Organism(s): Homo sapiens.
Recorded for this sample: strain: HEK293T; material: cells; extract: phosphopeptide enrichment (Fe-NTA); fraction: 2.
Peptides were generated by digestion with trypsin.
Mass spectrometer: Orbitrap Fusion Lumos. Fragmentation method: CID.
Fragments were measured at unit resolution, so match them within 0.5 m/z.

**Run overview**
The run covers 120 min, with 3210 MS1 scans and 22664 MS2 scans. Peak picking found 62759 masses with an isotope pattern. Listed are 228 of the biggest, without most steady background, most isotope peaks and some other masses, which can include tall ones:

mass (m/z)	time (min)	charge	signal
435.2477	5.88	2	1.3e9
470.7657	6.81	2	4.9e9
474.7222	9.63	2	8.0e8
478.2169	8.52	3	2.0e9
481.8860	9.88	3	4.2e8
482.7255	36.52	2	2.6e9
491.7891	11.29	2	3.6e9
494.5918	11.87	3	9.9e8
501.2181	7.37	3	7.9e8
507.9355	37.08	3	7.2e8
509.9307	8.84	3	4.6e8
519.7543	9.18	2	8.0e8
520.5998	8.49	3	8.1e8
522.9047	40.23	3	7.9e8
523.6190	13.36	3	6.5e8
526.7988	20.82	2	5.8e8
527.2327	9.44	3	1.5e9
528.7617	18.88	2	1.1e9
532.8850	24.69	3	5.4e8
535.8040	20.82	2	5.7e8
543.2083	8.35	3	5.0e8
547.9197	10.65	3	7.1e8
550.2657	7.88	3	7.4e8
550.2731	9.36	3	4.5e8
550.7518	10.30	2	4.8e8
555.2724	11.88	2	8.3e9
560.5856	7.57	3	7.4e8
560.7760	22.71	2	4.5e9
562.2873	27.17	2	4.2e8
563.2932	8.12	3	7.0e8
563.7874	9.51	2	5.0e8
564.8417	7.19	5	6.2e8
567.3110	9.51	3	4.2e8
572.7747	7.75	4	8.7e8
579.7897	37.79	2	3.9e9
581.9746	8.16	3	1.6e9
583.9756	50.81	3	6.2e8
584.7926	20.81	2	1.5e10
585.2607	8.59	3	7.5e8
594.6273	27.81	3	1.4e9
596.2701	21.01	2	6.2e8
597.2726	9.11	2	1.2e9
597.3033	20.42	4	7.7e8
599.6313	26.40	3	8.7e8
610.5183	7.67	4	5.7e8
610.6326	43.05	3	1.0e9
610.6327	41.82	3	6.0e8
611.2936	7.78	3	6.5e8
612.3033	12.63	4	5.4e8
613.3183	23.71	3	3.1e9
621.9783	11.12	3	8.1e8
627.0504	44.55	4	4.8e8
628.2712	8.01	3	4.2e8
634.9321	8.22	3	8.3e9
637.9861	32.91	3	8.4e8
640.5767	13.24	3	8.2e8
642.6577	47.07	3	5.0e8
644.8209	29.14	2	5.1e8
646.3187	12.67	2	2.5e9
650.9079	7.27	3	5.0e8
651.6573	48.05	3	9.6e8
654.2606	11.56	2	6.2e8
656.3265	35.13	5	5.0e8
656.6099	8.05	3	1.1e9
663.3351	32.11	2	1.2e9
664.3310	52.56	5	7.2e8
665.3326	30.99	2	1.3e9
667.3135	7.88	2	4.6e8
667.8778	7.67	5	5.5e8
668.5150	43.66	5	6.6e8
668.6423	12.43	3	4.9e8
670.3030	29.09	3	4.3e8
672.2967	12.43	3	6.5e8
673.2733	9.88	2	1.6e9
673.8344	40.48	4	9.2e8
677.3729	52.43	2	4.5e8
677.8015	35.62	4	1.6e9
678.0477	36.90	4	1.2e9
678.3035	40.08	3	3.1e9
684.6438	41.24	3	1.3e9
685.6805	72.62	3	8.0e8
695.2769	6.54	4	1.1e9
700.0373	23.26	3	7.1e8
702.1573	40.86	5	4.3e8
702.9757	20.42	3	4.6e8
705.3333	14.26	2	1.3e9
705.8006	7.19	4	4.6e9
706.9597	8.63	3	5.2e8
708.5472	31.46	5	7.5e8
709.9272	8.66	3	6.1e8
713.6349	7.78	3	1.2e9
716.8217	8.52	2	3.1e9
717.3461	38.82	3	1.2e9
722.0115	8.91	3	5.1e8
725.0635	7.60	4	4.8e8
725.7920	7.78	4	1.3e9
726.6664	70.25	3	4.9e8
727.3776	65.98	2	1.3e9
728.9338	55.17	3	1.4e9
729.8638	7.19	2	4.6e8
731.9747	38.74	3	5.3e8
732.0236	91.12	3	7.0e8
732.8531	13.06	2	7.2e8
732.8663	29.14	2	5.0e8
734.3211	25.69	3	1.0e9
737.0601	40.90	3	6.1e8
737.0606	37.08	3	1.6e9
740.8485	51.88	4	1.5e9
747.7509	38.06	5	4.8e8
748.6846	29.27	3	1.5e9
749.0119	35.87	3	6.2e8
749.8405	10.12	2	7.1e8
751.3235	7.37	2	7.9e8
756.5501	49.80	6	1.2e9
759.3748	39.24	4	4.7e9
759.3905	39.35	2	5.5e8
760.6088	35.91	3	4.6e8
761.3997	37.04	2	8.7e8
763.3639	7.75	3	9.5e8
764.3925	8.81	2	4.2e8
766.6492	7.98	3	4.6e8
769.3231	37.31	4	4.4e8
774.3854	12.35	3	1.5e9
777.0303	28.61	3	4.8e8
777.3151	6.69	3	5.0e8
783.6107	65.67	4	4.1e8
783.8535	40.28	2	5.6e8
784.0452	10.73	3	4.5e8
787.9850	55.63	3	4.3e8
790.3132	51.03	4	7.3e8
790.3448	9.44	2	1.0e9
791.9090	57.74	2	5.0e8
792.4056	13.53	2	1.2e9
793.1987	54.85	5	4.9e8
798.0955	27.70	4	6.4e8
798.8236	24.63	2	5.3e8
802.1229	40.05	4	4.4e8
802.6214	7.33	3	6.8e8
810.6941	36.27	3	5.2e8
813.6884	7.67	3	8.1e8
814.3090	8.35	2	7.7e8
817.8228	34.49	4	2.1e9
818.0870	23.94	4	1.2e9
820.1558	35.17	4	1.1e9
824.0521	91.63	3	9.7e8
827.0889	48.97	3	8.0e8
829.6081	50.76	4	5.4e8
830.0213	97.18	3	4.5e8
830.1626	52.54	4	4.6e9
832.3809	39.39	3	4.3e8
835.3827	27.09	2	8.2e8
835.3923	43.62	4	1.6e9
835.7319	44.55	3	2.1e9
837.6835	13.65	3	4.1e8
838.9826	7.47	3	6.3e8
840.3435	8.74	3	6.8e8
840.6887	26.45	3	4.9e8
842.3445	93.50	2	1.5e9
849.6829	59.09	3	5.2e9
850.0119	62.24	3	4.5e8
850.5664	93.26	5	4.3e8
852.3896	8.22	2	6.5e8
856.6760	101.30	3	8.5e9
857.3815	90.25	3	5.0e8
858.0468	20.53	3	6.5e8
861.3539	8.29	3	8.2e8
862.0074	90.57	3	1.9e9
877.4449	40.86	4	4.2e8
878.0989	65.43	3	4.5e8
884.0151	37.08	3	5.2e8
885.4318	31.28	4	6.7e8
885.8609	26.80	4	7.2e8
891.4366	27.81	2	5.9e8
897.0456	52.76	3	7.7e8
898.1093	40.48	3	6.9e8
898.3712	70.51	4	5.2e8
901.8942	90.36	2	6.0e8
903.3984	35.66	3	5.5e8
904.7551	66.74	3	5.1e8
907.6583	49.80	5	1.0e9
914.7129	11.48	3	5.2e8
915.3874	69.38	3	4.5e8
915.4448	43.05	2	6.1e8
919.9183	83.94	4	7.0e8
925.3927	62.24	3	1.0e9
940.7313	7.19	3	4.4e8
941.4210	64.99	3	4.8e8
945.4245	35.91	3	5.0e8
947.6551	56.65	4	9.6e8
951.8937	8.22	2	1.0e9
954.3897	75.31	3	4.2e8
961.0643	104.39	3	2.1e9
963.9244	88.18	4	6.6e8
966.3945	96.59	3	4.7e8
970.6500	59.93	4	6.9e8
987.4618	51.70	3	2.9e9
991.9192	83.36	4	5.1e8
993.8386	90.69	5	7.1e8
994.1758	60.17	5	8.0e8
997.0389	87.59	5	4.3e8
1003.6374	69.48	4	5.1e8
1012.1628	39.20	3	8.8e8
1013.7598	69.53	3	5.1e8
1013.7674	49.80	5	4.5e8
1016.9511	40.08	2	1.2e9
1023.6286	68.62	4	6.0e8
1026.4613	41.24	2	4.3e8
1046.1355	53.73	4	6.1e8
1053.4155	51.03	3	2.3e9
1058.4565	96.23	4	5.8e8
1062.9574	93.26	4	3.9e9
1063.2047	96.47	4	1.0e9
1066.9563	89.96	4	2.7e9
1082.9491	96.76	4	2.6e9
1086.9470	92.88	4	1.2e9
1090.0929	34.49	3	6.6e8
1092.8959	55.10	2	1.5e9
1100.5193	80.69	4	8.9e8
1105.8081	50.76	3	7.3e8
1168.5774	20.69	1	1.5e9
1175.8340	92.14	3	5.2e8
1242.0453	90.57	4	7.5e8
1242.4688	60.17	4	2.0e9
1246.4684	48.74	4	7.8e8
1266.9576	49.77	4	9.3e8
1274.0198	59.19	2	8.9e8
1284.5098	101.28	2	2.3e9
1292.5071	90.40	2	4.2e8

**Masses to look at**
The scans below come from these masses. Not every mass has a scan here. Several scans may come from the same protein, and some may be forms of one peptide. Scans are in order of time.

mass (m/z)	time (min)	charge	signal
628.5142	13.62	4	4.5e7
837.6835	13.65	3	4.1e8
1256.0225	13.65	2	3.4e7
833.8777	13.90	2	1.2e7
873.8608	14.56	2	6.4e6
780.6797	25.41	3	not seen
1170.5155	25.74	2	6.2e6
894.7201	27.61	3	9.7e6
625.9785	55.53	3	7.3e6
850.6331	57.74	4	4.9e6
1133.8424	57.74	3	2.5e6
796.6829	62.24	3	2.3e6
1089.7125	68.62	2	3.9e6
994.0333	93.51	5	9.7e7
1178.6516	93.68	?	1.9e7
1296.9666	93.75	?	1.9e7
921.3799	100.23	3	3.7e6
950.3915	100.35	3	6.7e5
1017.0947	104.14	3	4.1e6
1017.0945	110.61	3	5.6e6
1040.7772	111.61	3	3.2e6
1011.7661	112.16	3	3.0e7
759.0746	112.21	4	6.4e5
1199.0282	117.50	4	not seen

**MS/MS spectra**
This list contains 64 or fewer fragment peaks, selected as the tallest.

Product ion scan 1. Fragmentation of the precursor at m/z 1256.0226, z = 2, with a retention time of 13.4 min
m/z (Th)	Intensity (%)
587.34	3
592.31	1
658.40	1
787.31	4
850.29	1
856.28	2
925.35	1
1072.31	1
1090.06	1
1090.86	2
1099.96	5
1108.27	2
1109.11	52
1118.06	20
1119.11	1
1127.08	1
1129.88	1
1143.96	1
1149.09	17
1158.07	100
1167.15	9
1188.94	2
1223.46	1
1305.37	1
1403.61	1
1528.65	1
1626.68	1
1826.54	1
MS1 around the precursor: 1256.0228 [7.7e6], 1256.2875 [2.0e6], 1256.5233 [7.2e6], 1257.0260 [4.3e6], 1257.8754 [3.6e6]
Peak identities: b(1) = 587.34 | y(3) = 592.31 | b(3) = 787.31 | b(7)-H3PO4 = 1305.37 | y(13)-H3PO4 = 1826.54
Candidate: [+229.1629]-K[+229.1629]AES[+79.9663]S[+79.9663]S[+79.9663]DEEEESEK[+229.1629] - 90%

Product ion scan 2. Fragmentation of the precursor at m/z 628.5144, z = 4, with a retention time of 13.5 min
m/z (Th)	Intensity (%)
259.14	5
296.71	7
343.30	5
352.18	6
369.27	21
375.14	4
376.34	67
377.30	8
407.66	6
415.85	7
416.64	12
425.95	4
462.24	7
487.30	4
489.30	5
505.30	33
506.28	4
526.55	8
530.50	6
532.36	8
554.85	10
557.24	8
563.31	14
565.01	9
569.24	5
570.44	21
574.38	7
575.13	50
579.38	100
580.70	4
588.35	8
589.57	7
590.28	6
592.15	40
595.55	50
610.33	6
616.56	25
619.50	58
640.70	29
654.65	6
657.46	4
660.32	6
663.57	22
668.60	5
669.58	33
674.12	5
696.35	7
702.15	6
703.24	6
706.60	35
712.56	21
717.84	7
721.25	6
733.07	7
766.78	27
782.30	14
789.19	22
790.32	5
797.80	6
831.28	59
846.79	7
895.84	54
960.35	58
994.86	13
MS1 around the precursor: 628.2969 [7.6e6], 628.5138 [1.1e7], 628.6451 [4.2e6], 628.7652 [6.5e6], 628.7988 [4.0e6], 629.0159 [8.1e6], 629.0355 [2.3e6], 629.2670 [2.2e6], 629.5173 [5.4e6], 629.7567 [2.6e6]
Peak identities: y(1) = 376.34 | y(1) iso1 = 377.30 | y(2)-H2O = 487.30 | y(2) = 505.30 | y(2) iso1 = 506.28 | y(7)(2+) = 554.85 | y(3)-H2O = 574.38 | y(3) = 592.15 | b(8)-H3PO4(2+) = 717.84 | y(4) = 721.25 | b(8)(2+) = 766.78 | b(9)-H3PO4(2+) = 782.30 | b(9)(2+) = 831.28 | b(10)-H3PO4(2+) = 846.79 | b(10)(2+) = 895.84 | b(11)(2+) = 960.35 | b(12)-H2O(2+) = 994.86
Candidate: [+229.1629]-K[+229.1629]AES[+79.9663]S[+79.9663]S[+79.9663]DEEEESEK[+229.1629] - 95%

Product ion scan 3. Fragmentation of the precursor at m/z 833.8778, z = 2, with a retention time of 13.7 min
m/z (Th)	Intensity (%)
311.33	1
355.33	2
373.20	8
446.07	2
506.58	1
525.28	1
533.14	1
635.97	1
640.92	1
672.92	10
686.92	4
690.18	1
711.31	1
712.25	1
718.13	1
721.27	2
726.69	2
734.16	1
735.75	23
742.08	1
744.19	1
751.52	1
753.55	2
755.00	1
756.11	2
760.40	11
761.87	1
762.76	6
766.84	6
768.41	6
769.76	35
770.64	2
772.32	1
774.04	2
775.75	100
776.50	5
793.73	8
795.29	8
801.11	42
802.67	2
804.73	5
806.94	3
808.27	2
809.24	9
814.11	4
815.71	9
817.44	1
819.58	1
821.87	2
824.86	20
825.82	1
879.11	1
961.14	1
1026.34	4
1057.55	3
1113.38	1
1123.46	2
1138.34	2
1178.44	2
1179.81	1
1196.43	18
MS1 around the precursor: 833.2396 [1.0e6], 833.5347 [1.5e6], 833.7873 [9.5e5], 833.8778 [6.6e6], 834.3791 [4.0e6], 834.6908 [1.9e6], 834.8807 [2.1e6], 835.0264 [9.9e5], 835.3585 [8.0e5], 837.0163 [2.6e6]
Peak identities: y(3) = 373.20 | p-H2O(2+) = 824.86 | b(8) = 1026.34 | b(10)-H3PO4 = 1196.43
Candidate: [+229.1629]-SESSTSAFST[+79.9663]PTR - 85%; alternatively another sequence or form - 15%

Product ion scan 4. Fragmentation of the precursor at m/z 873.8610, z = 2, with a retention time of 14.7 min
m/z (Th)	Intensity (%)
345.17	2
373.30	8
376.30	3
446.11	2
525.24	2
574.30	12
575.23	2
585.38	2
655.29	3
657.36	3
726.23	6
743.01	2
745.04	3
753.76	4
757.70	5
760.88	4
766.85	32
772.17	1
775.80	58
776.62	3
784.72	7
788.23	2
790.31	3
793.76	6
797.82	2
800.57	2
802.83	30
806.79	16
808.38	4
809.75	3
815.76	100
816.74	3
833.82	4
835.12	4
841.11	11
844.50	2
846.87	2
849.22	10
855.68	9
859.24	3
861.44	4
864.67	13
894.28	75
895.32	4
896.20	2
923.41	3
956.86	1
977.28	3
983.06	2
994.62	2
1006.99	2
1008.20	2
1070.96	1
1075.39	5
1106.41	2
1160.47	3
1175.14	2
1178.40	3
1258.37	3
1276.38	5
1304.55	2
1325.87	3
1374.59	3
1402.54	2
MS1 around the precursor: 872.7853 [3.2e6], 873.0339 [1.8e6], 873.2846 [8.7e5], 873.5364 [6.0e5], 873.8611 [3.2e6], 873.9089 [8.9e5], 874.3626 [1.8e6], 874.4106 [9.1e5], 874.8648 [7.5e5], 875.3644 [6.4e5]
Peak identities: y(3) = 373.30 | b(6)-H3PO4 = 790.31 | y(7) = 859.24 | b(7)-H3PO4 = 861.44 | p-H2O(2+) = 864.67 | b(8) = 1106.41 | b(10)-H3PO4 = 1276.38 | b(10) = 1374.59
Candidate: [+229.1629]-SESS[+79.9663]TSAFST[+79.9663]PTR - 20%; alternatively [+229.1629]-SES[+79.9663]STSAFST[+79.9663]PTR - 15%; alternatively [+229.1629]-SESS[+79.9663]TSAFS[+79.9663]TPTR - 10%; alternatively [+229.1629]-SESSTS[+79.9663]AFST[+79.9663]PTR - 10%; alternatively another sequence or form - 45%
The peaks do not settle the modification site.

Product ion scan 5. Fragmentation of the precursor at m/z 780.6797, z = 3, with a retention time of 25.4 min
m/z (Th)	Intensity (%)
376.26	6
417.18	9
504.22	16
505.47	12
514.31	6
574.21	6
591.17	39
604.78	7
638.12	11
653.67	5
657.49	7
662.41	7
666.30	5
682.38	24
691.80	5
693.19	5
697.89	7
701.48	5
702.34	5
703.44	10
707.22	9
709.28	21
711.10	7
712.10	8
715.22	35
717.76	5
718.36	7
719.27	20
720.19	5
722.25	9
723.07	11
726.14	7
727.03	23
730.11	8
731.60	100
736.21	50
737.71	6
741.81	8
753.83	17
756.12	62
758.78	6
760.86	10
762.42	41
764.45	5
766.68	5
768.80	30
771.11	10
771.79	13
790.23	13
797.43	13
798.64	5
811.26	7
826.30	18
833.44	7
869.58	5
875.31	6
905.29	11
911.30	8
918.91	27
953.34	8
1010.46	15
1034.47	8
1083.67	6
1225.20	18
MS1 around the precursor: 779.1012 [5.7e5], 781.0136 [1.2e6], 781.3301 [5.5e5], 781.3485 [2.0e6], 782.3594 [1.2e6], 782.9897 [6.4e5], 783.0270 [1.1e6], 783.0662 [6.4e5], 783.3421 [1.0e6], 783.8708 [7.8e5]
Peak identities: y(3) = 417.18 | y(4) = 504.22 | b(3) = 514.31 | y(5)-NH3 = 574.21 | y(5) = 591.17 | b(10)-H3PO4(2+) = 604.78 | b(10)(2+) = 653.67 | b(11)-H3PO4(2+) = 662.41 | y(12)(2+) = 715.22 | y(6) = 719.27 | y(6) iso1 = 720.19 | b(12)-H3PO4(2+) = 727.03 | b(13)-H3PO4(2+) = 762.42 | y(7) = 790.23 | b(6) = 797.43 | b(13)(2+) = 811.26 | b(14)-H3PO4(2+) = 826.30 | b(14)(2+) = 875.31 | y(16)-NH3(2+) or y(16)-H2O(2+) = 905.29 | b(7) = 911.30 | b(15)(2+) = 918.91 | b(16)-H2O(2+) = 953.34 | b(8) = 1010.46
Candidate: [+229.1629]-LNGPGENVS[+79.9663]EDEAQSSNQR - 99%

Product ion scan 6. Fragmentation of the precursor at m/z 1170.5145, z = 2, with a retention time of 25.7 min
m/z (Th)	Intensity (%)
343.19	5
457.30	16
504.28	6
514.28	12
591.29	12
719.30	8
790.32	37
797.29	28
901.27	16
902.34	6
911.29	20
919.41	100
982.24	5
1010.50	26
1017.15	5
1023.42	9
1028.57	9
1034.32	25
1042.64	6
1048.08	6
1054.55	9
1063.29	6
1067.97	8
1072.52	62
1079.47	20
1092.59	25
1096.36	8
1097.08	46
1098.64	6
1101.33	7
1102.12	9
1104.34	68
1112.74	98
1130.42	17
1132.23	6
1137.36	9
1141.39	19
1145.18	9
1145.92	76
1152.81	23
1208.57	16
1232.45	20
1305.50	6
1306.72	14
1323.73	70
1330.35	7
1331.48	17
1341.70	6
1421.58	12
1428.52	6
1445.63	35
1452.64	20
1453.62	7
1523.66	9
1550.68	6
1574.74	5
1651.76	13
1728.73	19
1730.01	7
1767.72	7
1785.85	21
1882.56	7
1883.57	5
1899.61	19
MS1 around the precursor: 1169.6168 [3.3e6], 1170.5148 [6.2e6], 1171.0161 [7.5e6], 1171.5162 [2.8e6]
Same neutral mass as scan 5, at another charge and at about the same time. Recurring here: scan 5's b(3), b(6), b(7), b(8), y(4), y(5), y(6) and y(7).
Peak identities: b(1) = 343.19 | b(2) = 457.30 | y(4) = 504.28 | b(3) = 514.28 | y(5) = 591.29 | y(6) = 719.30 | y(7) = 790.32 | b(6) = 797.29 | y(8)-H2O = 901.27 | b(7) = 911.29 | y(8) = 919.41 | b(8) = 1010.50 | y(9) = 1034.32 | b(9)-H3PO4 = 1079.47 | b(10)-H3PO4 = 1208.57 | y(11)-H3PO4 = 1232.45 | b(10) = 1306.72 | b(11)-H3PO4 = 1323.73 | y(11) = 1330.35 | y(12)-H3PO4 = 1331.48 | b(11) = 1421.58 | y(13)-H3PO4 = 1445.63 | b(12)-H3PO4 = 1452.64 | b(12)-H3PO4 iso1 = 1453.62 | b(13)-H3PO4 = 1523.66 | b(12) = 1550.68 | y(14)-H3PO4 = 1574.74 | b(14)-H3PO4 = 1651.76 | y(16)-H3PO4 = 1728.73 | y(17)-H3PO4 = 1785.85 | y(18)-H3PO4 = 1899.61
Candidate: [+229.1629]-LNGPGENVS[+79.9663]EDEAQSSNQR - 99%

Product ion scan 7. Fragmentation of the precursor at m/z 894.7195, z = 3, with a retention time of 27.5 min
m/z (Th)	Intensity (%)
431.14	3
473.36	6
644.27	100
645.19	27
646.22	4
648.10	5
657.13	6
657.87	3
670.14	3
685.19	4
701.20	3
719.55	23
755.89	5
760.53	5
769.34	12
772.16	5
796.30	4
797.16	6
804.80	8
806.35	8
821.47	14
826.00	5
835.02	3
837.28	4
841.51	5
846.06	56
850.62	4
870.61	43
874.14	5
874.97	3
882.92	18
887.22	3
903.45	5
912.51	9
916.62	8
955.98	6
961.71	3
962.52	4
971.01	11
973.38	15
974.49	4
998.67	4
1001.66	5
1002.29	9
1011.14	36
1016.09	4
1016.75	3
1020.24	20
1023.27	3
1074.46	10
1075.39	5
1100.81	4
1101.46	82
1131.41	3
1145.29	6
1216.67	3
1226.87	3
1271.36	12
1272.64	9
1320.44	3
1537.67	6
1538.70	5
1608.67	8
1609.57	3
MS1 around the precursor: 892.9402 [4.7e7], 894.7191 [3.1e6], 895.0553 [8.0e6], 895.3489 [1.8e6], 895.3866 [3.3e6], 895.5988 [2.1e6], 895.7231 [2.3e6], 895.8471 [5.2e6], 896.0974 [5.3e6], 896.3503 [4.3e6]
Peak identities: y(6) = 644.27 | y(6) iso1 = 645.19 | b(5) = 719.55 | b(14)-H3PO4(2+) = 755.89 | b(13)(2+) = 769.34 | b(14)(2+) = 804.80 | b(15)-H3PO4(2+) = 806.35 | b(16)-H3PO4(2+) = 835.02 | b(7) = 887.22 | b(17)-H2O(2+) = 903.45 | b(17)(2+) = 912.51 | y(9) = 916.62 | b(18)(2+) = 955.98 | b(19)-H3PO4(2+) = 971.01 | y(10) = 973.38 | y(10) iso1 = 974.49 | b(19)-H2O(2+) = 1011.14 | b(19)(2+) = 1020.24 | y(11) = 1074.46 | y(11) iso1 = 1075.39 | b(9) = 1131.41 | y(13) = 1216.67 | b(11)-H3PO4 = 1271.36 | b(13) = 1537.67 | b(13) iso1 = 1538.70 | b(14) = 1608.67 | b(14) iso1 = 1609.57
Candidate: [+229.1629]-SEDGTPAEDGT[+79.9663]PAATGGSQPPSMGR - 98%

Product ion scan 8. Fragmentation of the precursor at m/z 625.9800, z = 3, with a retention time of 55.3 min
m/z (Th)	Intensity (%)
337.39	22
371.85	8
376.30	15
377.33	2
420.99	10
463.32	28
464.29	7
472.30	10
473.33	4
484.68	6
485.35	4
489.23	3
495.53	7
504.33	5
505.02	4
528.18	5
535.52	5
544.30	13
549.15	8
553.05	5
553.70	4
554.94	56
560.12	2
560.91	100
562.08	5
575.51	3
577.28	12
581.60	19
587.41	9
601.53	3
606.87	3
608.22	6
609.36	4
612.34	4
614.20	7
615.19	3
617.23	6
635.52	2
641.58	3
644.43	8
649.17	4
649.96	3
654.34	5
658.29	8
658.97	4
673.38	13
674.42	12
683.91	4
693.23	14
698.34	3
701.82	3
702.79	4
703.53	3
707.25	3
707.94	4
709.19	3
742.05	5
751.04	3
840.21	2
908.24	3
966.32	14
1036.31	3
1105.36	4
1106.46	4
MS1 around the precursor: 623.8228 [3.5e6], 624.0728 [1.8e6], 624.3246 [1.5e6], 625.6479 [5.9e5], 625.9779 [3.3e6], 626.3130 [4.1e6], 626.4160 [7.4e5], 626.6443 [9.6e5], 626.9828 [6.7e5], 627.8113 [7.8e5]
Peak identities: y(4)(2+) = 337.39 | y(1) = 376.30 | y(1) iso1 = 377.33 | y(5)(2+) = 420.99 | y(2) = 463.32 | y(2) iso1 = 464.29 | b(2) = 472.30 | y(7)(2+) = 535.52 | y(4) = 673.38 | y(10)(2+) = 702.79
Candidate: [+229.1629]-EIPS[+79.9663]ATQS[+79.9663]PISK[+229.1629] - 75%; alternatively [+229.1629]-EIPSAT[+79.9663]QS[+79.9663]PISK[+229.1629] - 20%
The peaks do not settle the modification site.

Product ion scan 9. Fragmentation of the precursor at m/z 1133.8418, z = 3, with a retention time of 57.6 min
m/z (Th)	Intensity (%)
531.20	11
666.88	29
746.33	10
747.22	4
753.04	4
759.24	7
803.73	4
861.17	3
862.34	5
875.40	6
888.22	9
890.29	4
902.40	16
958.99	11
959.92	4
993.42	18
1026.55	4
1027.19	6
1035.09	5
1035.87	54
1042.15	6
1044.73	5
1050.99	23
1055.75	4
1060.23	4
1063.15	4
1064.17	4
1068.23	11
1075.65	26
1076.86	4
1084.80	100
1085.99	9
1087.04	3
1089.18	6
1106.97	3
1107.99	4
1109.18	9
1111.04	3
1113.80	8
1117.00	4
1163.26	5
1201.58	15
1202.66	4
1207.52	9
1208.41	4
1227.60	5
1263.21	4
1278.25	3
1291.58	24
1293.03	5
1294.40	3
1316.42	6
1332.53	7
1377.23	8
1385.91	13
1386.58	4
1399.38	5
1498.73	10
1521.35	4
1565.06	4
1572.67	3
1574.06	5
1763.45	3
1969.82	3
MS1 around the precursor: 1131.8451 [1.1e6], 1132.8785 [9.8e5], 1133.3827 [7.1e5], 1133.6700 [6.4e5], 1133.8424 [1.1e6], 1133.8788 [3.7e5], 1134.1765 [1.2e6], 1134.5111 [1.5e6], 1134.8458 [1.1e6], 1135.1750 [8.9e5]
Peak identities: b(3) = 531.20 | y(10)(2+) = 666.88 | b(5) = 759.24 | y(5) = 862.34 | b(6) = 888.22 | y(15)(2+) = 902.40 | y(16)(2+) = 958.99 | y(17)-H3PO4(2+) = 993.42 | y(18)-H3PO4(2+) = 1050.99 | b(9) = 1201.58 | b(9) iso1 = 1202.66 | y(21)-H3PO4(2+) = 1207.52 | b(10) = 1316.42 | y(10) = 1332.53 | y(23)(2+) or y(24)-H3PO4(2+) = 1385.91 | b(17)-H3PO4 = 1969.82
Candidate: [+229.1629]-EGDVEEPTDDS[+79.9663]LPTTGDAGGREPMEEK[+229.1629] - 98%

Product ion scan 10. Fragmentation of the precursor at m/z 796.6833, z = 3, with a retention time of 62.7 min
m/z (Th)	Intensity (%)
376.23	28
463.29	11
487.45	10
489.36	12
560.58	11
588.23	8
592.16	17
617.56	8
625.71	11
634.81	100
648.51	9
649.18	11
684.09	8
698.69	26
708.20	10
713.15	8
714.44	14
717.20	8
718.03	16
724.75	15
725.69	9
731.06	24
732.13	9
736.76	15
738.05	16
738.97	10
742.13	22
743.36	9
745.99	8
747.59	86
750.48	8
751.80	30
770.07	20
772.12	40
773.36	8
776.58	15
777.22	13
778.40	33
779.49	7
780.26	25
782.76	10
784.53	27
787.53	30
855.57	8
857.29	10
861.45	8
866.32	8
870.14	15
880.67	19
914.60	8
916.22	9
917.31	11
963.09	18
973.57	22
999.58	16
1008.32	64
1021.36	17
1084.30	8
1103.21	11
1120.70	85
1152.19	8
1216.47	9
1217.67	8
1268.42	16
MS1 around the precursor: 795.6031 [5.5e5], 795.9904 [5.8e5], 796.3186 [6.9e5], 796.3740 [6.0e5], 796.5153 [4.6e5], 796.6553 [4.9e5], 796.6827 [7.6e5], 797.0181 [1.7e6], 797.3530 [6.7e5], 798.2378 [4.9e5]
Peak identities: y(6) = 592.16 | y(12)(2+) = 634.81 | y(13)(2+) = 708.20 | y(14)(2+) or b(11)(2+) = 736.76 | y(15)(2+) = 772.12 | y(9) = 917.31 | b(7) = 973.57 | y(10) = 1084.30 | b(8) = 1120.70 | y(12) = 1268.42
Candidate: [+229.1629]-VEEEEAGFPSS[+79.9663]PDLGSEGSR - 80%; alternatively another sequence or form - 20%

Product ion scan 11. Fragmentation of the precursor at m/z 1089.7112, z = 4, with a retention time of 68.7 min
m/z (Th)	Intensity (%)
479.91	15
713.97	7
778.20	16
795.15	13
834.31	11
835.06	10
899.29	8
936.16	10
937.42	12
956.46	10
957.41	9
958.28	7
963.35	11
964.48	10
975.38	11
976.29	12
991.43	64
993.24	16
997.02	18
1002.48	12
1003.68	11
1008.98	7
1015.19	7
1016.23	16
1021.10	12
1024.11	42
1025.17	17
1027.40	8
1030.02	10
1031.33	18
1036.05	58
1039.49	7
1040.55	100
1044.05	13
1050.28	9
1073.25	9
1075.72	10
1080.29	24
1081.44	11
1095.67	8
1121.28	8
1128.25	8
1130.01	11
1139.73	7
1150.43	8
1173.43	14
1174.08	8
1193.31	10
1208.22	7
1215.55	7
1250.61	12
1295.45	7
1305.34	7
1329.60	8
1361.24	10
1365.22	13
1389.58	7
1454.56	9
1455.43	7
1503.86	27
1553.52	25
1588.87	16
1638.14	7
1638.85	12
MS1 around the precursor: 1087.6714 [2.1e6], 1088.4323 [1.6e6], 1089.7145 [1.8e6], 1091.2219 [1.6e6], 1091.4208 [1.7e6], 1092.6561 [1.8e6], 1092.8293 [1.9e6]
Peak identities: b(11)(2+) = 713.97 | y(6) = 778.20 | b(13)(2+) = 835.06 | b(14)(2+) = 899.29 | y(8) = 936.16 | y(9)-NH3 = 976.29 | y(9) = 993.24 | y(10) = 1080.29 | y(10) iso1 = 1081.44 | b(8)-H2O = 1095.67 | y(21)(2+) = 1150.43 | y(23)-H3PO4(2+) = 1173.43 | y(12) = 1250.61 | y(25)-H3PO4(2+) = 1295.45 | b(24)(2+) = 1454.56 | b(25)(2+) = 1503.86 | b(26)(2+) = 1553.52 | b(28)(2+) = 1638.85
Candidate: [+229.1629]-SALEETPRPSEEIEN[+0.9840]GSS[+79.9663]S[+79.9663]SDEGEVVAVSGGTSEEEER - 35%; alternatively [+229.1629]-SALEETPRPSEEIENGSSS[+79.9663]S[+79.9663]DEGEVVAVSGGTSEEEER via the M+1 peak - 10%; alternatively [+229.1629]-SALEETPRPSEEIENGSS[+79.9663]SS[+79.9663]DEGEVVAVSGGTSEEEER via the M+1 peak - 10%; alternatively [+229.1629]-SALEETPRPSEEIENGSS[+79.9663]S[+79.9663]SDEGEVVAVSGGTSEEEER via the M+1 peak - 10%; alternatively another sequence or form - 35%

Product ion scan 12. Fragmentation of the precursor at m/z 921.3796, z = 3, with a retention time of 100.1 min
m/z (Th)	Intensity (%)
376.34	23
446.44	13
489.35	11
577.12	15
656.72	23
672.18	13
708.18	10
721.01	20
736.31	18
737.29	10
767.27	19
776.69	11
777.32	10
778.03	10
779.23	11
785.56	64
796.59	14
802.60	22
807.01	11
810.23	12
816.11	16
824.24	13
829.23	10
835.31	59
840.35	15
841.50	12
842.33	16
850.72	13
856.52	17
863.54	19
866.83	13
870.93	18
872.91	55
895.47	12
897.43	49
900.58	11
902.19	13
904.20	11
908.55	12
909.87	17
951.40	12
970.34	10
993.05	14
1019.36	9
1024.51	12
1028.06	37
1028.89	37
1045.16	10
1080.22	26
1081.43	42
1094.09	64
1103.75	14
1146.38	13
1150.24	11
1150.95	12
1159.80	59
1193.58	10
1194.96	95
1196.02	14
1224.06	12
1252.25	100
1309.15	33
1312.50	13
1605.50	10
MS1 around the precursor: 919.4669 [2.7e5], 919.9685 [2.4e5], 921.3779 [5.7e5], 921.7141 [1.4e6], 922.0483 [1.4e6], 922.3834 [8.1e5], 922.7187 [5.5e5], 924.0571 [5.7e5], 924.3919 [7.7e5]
Peak identities: y(4) = 446.44 | y(5) = 577.12 | b(11)-H3PO4(2+) = 672.18 | y(6) = 708.18 | b(11)(2+) = 721.01 | b(12)-H3PO4(2+) = 736.31 | y(7) = 779.23 | b(12)(2+) = 785.56 | b(13)(2+) = 842.33 | y(8) = 908.55 | b(8)-H3PO4 = 970.34 | b(17)(2+) = 1028.06 | y(10) = 1080.22 | b(19)-H2O(2+) = 1150.24 | y(11) = 1193.58 | b(20)(2+) = 1194.96
Candidate: [+229.1629]-ALGGEDS[+79.9663]ENEEELGDEAMMALDQ - 90%

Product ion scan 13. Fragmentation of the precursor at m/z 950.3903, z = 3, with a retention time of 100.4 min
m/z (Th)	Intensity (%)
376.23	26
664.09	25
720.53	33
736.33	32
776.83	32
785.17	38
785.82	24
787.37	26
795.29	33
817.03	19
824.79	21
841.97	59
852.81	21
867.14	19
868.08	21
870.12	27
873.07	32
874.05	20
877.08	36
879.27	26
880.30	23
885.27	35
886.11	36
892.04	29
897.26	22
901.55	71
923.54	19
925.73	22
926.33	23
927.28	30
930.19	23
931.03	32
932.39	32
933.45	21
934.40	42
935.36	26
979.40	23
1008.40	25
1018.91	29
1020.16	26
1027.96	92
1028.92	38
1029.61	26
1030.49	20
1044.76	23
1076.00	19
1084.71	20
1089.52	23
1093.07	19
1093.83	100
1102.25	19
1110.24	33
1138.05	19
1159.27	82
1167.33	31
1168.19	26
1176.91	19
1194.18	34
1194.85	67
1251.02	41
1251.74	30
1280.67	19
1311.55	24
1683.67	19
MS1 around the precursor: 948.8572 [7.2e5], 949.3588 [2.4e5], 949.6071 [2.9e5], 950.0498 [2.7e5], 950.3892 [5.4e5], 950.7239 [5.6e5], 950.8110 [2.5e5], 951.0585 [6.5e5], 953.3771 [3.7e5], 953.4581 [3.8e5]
Against scan 12, this peptide measures about 87.03 Da heavier. Recurring here: that scan's b(12)(2+), b(13)(2+), b(17)(2+) and b(20)(2+). Moved by the same mass: scan 12's y(5) to 664.09 (y(6) here), y(6) to 795.29 (y(7) here), y(10) to 1167.33 (y(11) here), y(11) to 1280.67 (y(12) here).
Peak identities: y(6) = 664.09 | b(12)-H3PO4(2+) = 736.33 | b(12)(2+) = 785.17 | y(7) = 795.29 | b(13)(2+) = 841.97 | b(14)(2+) = 870.12 | b(15)-H3PO4(2+) = 879.27 | b(17)-H2O(2+) = 1018.91 | b(17)(2+) = 1027.96 | b(18)-H3PO4(2+) = 1044.76 | b(18)(2+) = 1093.83 | y(10) = 1110.24 | b(19)(2+) = 1159.27 | y(11) = 1167.33 | y(11) iso1 = 1168.19 | b(20)(2+) = 1194.85 | b(21)(2+) = 1251.02 | y(12) = 1280.67 | b(10) = 1311.55
Candidate: [+229.1629]-ALGGEDS[+79.9663]ENEEELGDEAMMALDQS - 90%

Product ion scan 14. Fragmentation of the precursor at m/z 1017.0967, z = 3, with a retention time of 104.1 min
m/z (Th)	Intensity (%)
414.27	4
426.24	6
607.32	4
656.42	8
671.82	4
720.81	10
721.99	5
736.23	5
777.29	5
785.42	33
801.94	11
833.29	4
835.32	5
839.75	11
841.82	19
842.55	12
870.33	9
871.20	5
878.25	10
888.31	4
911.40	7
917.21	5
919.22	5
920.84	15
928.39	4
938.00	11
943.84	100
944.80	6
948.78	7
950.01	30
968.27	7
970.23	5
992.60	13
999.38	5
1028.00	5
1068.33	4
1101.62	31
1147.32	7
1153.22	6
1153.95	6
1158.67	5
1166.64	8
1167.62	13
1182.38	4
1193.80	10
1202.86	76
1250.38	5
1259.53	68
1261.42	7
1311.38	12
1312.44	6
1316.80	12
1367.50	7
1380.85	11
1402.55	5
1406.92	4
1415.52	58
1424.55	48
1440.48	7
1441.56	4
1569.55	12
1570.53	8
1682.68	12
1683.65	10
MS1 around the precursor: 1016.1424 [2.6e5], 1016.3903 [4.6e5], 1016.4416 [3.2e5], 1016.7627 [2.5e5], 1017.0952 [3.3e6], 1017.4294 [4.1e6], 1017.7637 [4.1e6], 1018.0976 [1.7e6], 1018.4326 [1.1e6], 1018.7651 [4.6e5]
Compared with scan 13, this peptide measures about 200.12 Da heavier. Recurring here: scan 13's b(10), b(12)(2+), b(13)(2+), b(14)(2+) and b(17)(2+). Shifted by that mass: that scan's y(11) to 1367.50 (y(13) here).
Peak identities: b(2) = 414.27 | b(11)(2+) = 720.81 | b(12)(2+) = 785.42 | b(13)(2+) = 841.82 | b(14)(2+) = 870.33 | a(7) = 911.40 | b(16)-H3PO4(2+) = 943.84 | b(16)(2+) = 992.60 | b(17)(2+) = 1028.00 | b(8) = 1068.33 | b(18)(2+) = 1101.62 | b(9) = 1182.38 | b(20)(2+) = 1202.86 | b(10) = 1311.38 | b(10) iso1 = 1312.44 | b(22)(2+) = 1316.80 | y(13) = 1367.50 | b(23)(2+) = 1380.85 | b(24)(2+) = 1424.55 | b(11) = 1440.48 | b(11) iso1 = 1441.56 | b(12) = 1569.55 | b(12) iso1 = 1570.53 | b(13) = 1682.68 | b(13) iso1 = 1683.65
Candidate: [+229.1629]-ALGGEDS[+79.9663]ENEEELGDEAM[+15.9949]MALDQSLA - 80%; alternatively [+229.1629]-ALGGEDS[+79.9663]ENEEELGDEAMM[+15.9949]ALDQSLA - 10%
The peaks do not settle the modification site.

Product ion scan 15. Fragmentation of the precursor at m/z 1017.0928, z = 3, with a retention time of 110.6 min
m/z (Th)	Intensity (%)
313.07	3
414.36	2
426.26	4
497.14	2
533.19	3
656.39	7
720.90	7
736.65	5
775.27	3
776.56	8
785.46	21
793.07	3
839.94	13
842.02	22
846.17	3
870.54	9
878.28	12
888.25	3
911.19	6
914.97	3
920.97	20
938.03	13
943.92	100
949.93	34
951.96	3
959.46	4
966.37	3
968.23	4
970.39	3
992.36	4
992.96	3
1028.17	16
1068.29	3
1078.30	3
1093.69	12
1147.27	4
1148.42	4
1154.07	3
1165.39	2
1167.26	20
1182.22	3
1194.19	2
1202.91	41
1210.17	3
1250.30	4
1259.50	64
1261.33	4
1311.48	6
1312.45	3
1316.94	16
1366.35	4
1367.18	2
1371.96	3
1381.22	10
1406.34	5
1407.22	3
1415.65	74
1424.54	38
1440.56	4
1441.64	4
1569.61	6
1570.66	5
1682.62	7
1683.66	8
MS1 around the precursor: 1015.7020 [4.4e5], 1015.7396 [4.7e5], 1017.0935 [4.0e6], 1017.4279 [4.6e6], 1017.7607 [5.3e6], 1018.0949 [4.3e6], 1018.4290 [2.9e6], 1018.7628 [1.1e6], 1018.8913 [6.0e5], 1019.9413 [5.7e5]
Compared with scan 13, this peptide measures about 200.11 Da heavier. Recurring here: that scan's b(10), b(12)(2+), b(13)(2+), b(14)(2+), b(17)(2+) and b(18)(2+). Moved by the same mass, divided by the ion's charge: scan 13's b(19)(2+) to 1259.50 (b(21)(2+) here).
Peak identities: b(2) = 414.36 | y(5) = 533.19 | b(12)(2+) = 785.46 | b(13)-H3PO4(2+) = 793.07 | b(13)(2+) = 842.02 | b(14)(2+) = 870.54 | b(8)-H3PO4 = 970.39 | b(16)(2+) = 992.36 | b(17)(2+) = 1028.17 | b(8) = 1068.29 | b(18)(2+) = 1093.69 | b(9)-NH3 = 1165.39 | b(19)(2+) = 1167.26 | b(20)(2+) = 1202.91 | b(21)-H3PO4(2+) = 1210.17 | b(21)(2+) = 1259.50 | b(10) = 1311.48 | b(10) iso1 = 1312.45 | b(22)(2+) = 1316.94 | b(24)(2+) = 1424.54 | b(11) = 1440.56 | b(11) iso1 = 1441.64 | b(12) = 1569.61 | b(12) iso1 = 1570.66 | b(13) = 1682.62 | b(13) iso1 = 1683.66
Candidate: [+229.1629]-ALGGEDS[+79.9663]ENEEELGDEAMM[+15.9949]ALDQSLA - 70%; alternatively [+229.1629]-ALGGEDS[+79.9663]ENEEELGDEAM[+15.9949]MALDQSLA - 20%
The peaks do not settle the modification site.

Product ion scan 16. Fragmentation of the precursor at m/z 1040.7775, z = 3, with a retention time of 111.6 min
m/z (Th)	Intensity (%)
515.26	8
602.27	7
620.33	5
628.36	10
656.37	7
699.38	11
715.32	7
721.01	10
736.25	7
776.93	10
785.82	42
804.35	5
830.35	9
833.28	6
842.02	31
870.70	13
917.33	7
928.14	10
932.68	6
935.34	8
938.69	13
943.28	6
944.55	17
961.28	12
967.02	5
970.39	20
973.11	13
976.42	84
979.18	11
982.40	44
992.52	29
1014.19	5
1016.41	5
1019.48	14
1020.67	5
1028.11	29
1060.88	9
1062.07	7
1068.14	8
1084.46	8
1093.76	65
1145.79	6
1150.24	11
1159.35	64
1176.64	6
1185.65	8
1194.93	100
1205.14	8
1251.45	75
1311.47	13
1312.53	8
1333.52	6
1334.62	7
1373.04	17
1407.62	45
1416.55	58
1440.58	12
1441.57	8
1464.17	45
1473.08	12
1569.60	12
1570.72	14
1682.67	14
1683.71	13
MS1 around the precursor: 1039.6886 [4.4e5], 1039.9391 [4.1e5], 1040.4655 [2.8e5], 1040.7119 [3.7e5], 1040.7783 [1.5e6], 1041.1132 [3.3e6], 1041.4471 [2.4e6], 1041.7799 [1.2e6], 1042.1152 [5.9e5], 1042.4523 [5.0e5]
Relative to scan 13, this peptide measures about 271.16 Da heavier. Recurring here: scan 13's b(10), b(13)(2+), b(17)(2+), b(18)(2+), b(19)(2+), b(20)(2+) and b(21)(2+). Moved by the same mass: scan 13's y(6) to 935.34 (y(9) here).
Peak identities: y(6)-H2O = 602.27 | y(6) = 620.33 | y(7)-H2O = 715.32 | b(11)(2+) = 721.01 | y(8) = 804.35 | b(13)(2+) = 842.02 | b(14)(2+) = 870.70 | y(9)-H2O = 917.33 | b(15)(2+) = 928.14 | y(9) = 935.34 | b(16)-H3PO4(2+) = 943.28 | b(8)-H3PO4 = 970.39 | b(17)-H3PO4(2+) = 979.18 | b(16)(2+) = 992.52 | b(17)(2+) = 1028.11 | b(18)(2+) = 1093.76 | b(20)-H3PO4(2+) = 1145.79 | b(19)(2+) = 1159.35 | b(20)-H2O(2+) = 1185.65 | b(20)(2+) = 1194.93 | b(21)(2+) = 1251.45 | b(10) = 1311.47 | b(10) iso1 = 1312.53 | b(23)(2+) = 1373.04 | b(24)(2+) = 1416.55 | b(11) = 1440.58 | b(11) iso1 = 1441.57 | b(25)(2+) = 1473.08 | b(12) = 1569.60 | b(12) iso1 = 1570.72 | b(13) = 1682.67 | b(13) iso1 = 1683.71
Candidate: [+229.1629]-ALGGEDS[+79.9663]ENEEELGDEAMMALDQSLAS - 90%

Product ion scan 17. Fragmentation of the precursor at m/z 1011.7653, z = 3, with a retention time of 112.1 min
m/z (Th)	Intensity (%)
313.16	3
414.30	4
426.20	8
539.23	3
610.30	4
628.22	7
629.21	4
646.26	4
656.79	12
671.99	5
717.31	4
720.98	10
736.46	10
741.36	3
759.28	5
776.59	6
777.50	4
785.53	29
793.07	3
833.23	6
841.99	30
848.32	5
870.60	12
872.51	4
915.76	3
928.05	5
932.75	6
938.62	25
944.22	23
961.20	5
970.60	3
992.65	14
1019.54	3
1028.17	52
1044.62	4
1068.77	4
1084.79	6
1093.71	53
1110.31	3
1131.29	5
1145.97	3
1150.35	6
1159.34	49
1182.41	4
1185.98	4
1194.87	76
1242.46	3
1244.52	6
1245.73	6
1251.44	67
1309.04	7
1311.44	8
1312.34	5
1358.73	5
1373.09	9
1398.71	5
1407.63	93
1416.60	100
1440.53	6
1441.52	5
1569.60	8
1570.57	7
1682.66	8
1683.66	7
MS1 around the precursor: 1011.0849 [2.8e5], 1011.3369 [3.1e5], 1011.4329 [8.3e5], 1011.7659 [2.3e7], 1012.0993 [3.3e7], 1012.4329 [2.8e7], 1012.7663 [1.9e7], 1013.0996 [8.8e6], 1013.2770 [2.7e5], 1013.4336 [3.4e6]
Compared with scan 16, this peptide measures about 87.04 Da lighter. Shared peaks include scan 16's b(14)(2+), b(15)(2+), b(16)(2+), b(17)(2+), b(18)(2+), b(19)(2+), b(20)(2+) and b(21)(2+). Moved by the same mass: scan 16's y(8) to 717.31 (y(7) here), y(9) to 848.32 (y(8) here).
Peak identities: b(2) = 414.30 | y(6)-H2O = 628.22 | y(6) = 646.26 | y(7) = 717.31 | b(11)(2+) = 720.98 | b(12)-H3PO4(2+) = 736.46 | b(12)(2+) = 785.53 | b(13)-H3PO4(2+) = 793.07 | b(13)(2+) = 841.99 | y(8) = 848.32 | b(14)(2+) = 870.60 | b(15)(2+) = 928.05 | b(8)-H3PO4 = 970.60 | b(16)(2+) = 992.65 | b(17)(2+) = 1028.17 | b(18)-H3PO4(2+) = 1044.62 | b(18)(2+) = 1093.71 | b(19)(2+) = 1159.34 | b(9) = 1182.41 | b(20)(2+) = 1194.87 | b(21)(2+) = 1251.44 | b(10) = 1311.44 | b(10) iso1 = 1312.34 | b(11) = 1440.53 | b(11) iso1 = 1441.52 | b(12) = 1569.60 | b(12) iso1 = 1570.57 | b(13) = 1682.66 | b(13) iso1 = 1683.66
Candidate: [+229.1629]-ALGGEDS[+79.9663]ENEEELGDEAMMALDQSLA - 90%

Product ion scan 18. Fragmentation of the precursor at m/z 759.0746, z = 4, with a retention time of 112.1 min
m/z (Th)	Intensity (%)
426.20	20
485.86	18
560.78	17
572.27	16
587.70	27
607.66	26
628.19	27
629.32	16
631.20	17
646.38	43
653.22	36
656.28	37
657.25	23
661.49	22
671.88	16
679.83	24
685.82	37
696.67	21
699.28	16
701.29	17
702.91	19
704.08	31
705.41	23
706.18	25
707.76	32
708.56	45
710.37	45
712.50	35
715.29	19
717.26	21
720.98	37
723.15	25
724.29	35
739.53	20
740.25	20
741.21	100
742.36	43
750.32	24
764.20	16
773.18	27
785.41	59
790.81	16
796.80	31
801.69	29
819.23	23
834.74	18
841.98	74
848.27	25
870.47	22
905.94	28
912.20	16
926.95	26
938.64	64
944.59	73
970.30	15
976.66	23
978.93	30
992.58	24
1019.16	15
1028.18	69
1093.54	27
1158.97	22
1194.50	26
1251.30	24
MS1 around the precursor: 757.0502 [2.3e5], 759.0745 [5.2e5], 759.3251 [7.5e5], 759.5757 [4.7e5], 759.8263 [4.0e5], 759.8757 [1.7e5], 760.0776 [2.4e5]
The same neutral mass as scan 17, at another charge and at about the same time. Recurring here: scan 17's b(17)(2+), b(18)(2+), b(19)(2+), b(20)(2+), b(21)(2+), y(6), y(7) and y(8).
Peak identities: y(6) = 646.38 | y(7) = 717.26 | b(13)(2+) = 841.98 | y(8) = 848.27 | b(14)(2+) = 870.47 | b(17)-H3PO4(2+) = 978.93 | b(16)(2+) = 992.58 | b(17)-H2O(2+) = 1019.16 | b(17)(2+) = 1028.18 | b(18)(2+) = 1093.54 | b(19)(2+) = 1158.97 | b(20)(2+) = 1194.50 | b(21)(2+) = 1251.30
Candidate: [+229.1629]-ALGGEDS[+79.9663]ENEEELGDEAMMALDQSLA - 60%; alternatively another sequence or form - 40%

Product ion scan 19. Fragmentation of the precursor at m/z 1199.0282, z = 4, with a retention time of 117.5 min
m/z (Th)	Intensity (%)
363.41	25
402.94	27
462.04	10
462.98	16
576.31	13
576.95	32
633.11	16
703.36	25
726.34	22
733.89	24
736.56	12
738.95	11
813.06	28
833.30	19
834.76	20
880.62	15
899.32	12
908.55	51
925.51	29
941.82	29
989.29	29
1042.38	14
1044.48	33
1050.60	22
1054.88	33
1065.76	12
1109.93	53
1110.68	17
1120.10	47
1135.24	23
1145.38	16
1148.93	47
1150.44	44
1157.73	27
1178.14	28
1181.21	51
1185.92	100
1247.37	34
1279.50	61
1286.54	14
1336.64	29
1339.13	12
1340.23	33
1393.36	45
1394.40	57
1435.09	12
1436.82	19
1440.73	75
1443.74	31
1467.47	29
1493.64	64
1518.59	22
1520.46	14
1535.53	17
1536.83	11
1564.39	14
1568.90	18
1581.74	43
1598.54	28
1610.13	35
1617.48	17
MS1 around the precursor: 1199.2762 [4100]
Peak identities: no assignments
Candidate: no peptide assigned

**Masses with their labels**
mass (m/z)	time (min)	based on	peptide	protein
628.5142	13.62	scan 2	[+229.1629]-K[+229.1629]AES[+79.9663]S[+79.9663]S[+79.9663]DEEEESEK[+229.1629]	PHIP
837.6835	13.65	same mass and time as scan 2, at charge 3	[+229.1629]-K[+229.1629]AES[+79.9663]S[+79.9663]S[+79.9663]DEEEESEK[+229.1629]	PHIP
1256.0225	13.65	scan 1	[+229.1629]-K[+229.1629]AES[+79.9663]S[+79.9663]S[+79.9663]DEEEESEK[+229.1629]	PHIP
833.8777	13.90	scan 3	[+229.1629]-SESSTSAFST[+79.9663]PTR	PHIP
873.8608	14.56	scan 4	[+229.1629]-SESS[+79.9663]TSAFST[+79.9663]PTR (only a guess)	PHIP, if the peptide is right
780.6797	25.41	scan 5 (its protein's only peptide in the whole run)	[+229.1629]-LNGPGENVS[+79.9663]EDEAQSSNQR	LARP1B (rests on one peptide)
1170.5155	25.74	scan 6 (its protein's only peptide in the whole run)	[+229.1629]-LNGPGENVS[+79.9663]EDEAQSSNQR	LARP1B (rests on one peptide)
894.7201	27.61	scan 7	[+229.1629]-SEDGTPAEDGT[+79.9663]PAATGGSQPPSMGR	MYBBP1A
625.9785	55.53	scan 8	[+229.1629]-EIPS[+79.9663]ATQS[+79.9663]PISK[+229.1629] (site uncertain)	MYBBP1A
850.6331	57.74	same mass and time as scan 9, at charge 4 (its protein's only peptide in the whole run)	[+229.1629]-EGDVEEPTDDS[+79.9663]LPTTGDAGGREPMEEK[+229.1629]	GTF3C4 (rests on one peptide)
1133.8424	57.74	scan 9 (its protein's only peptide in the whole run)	[+229.1629]-EGDVEEPTDDS[+79.9663]LPTTGDAGGREPMEEK[+229.1629]	GTF3C4 (rests on one peptide)
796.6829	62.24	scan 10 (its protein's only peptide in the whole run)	[+229.1629]-VEEEEAGFPSS[+79.9663]PDLGSEGSR (uncertain)	ZKSCAN3, if the peptide is right (rests on one peptide)
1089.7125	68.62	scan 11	[+229.1629]-SALEETPRPSEEIEN[+0.9840]GSS[+79.9663]S[+79.9663]SDEGEVVAVSGGTSEEEER (only a guess)	PHIP, if the peptide is right
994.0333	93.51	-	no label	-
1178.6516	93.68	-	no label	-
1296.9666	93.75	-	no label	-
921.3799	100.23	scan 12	[+229.1629]-ALGGEDS[+79.9663]ENEEELGDEAMMALDQ	MYBBP1A
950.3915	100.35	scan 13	[+229.1629]-ALGGEDS[+79.9663]ENEEELGDEAMMALDQS	MYBBP1A
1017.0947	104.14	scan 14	[+229.1629]-ALGGEDS[+79.9663]ENEEELGDEAM[+15.9949]MALDQSLA (site uncertain)	MYBBP1A
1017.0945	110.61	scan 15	[+229.1629]-ALGGEDS[+79.9663]ENEEELGDEAMM[+15.9949]ALDQSLA (site uncertain)	MYBBP1A
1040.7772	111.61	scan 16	[+229.1629]-ALGGEDS[+79.9663]ENEEELGDEAMMALDQSLAS	MYBBP1A
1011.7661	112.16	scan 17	[+229.1629]-ALGGEDS[+79.9663]ENEEELGDEAMMALDQSLA	MYBBP1A
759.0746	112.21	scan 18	[+229.1629]-ALGGEDS[+79.9663]ENEEELGDEAMMALDQSLA (uncertain)	MYBBP1A, if the peptide is right
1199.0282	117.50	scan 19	no label	-

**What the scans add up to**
- Scans 1, 2 and 3: 2 peptides of PH-interacting protein (PHIP, Q8WWQ0). These scans cover residues 876-889 and 1471-1483 of its 1821 residues. Scans 4 and 11 may belong here too.
- Scans 7, 8, 12, 13, 14, 15, 16 and 17: 6 peptides of Myb-binding protein 1A (MYBBP1A, Q9BQG0). These scans cover residues 769-795, 1156-1167 and 1186-1210 of its 1328 residues. Scan 18 may belong here too.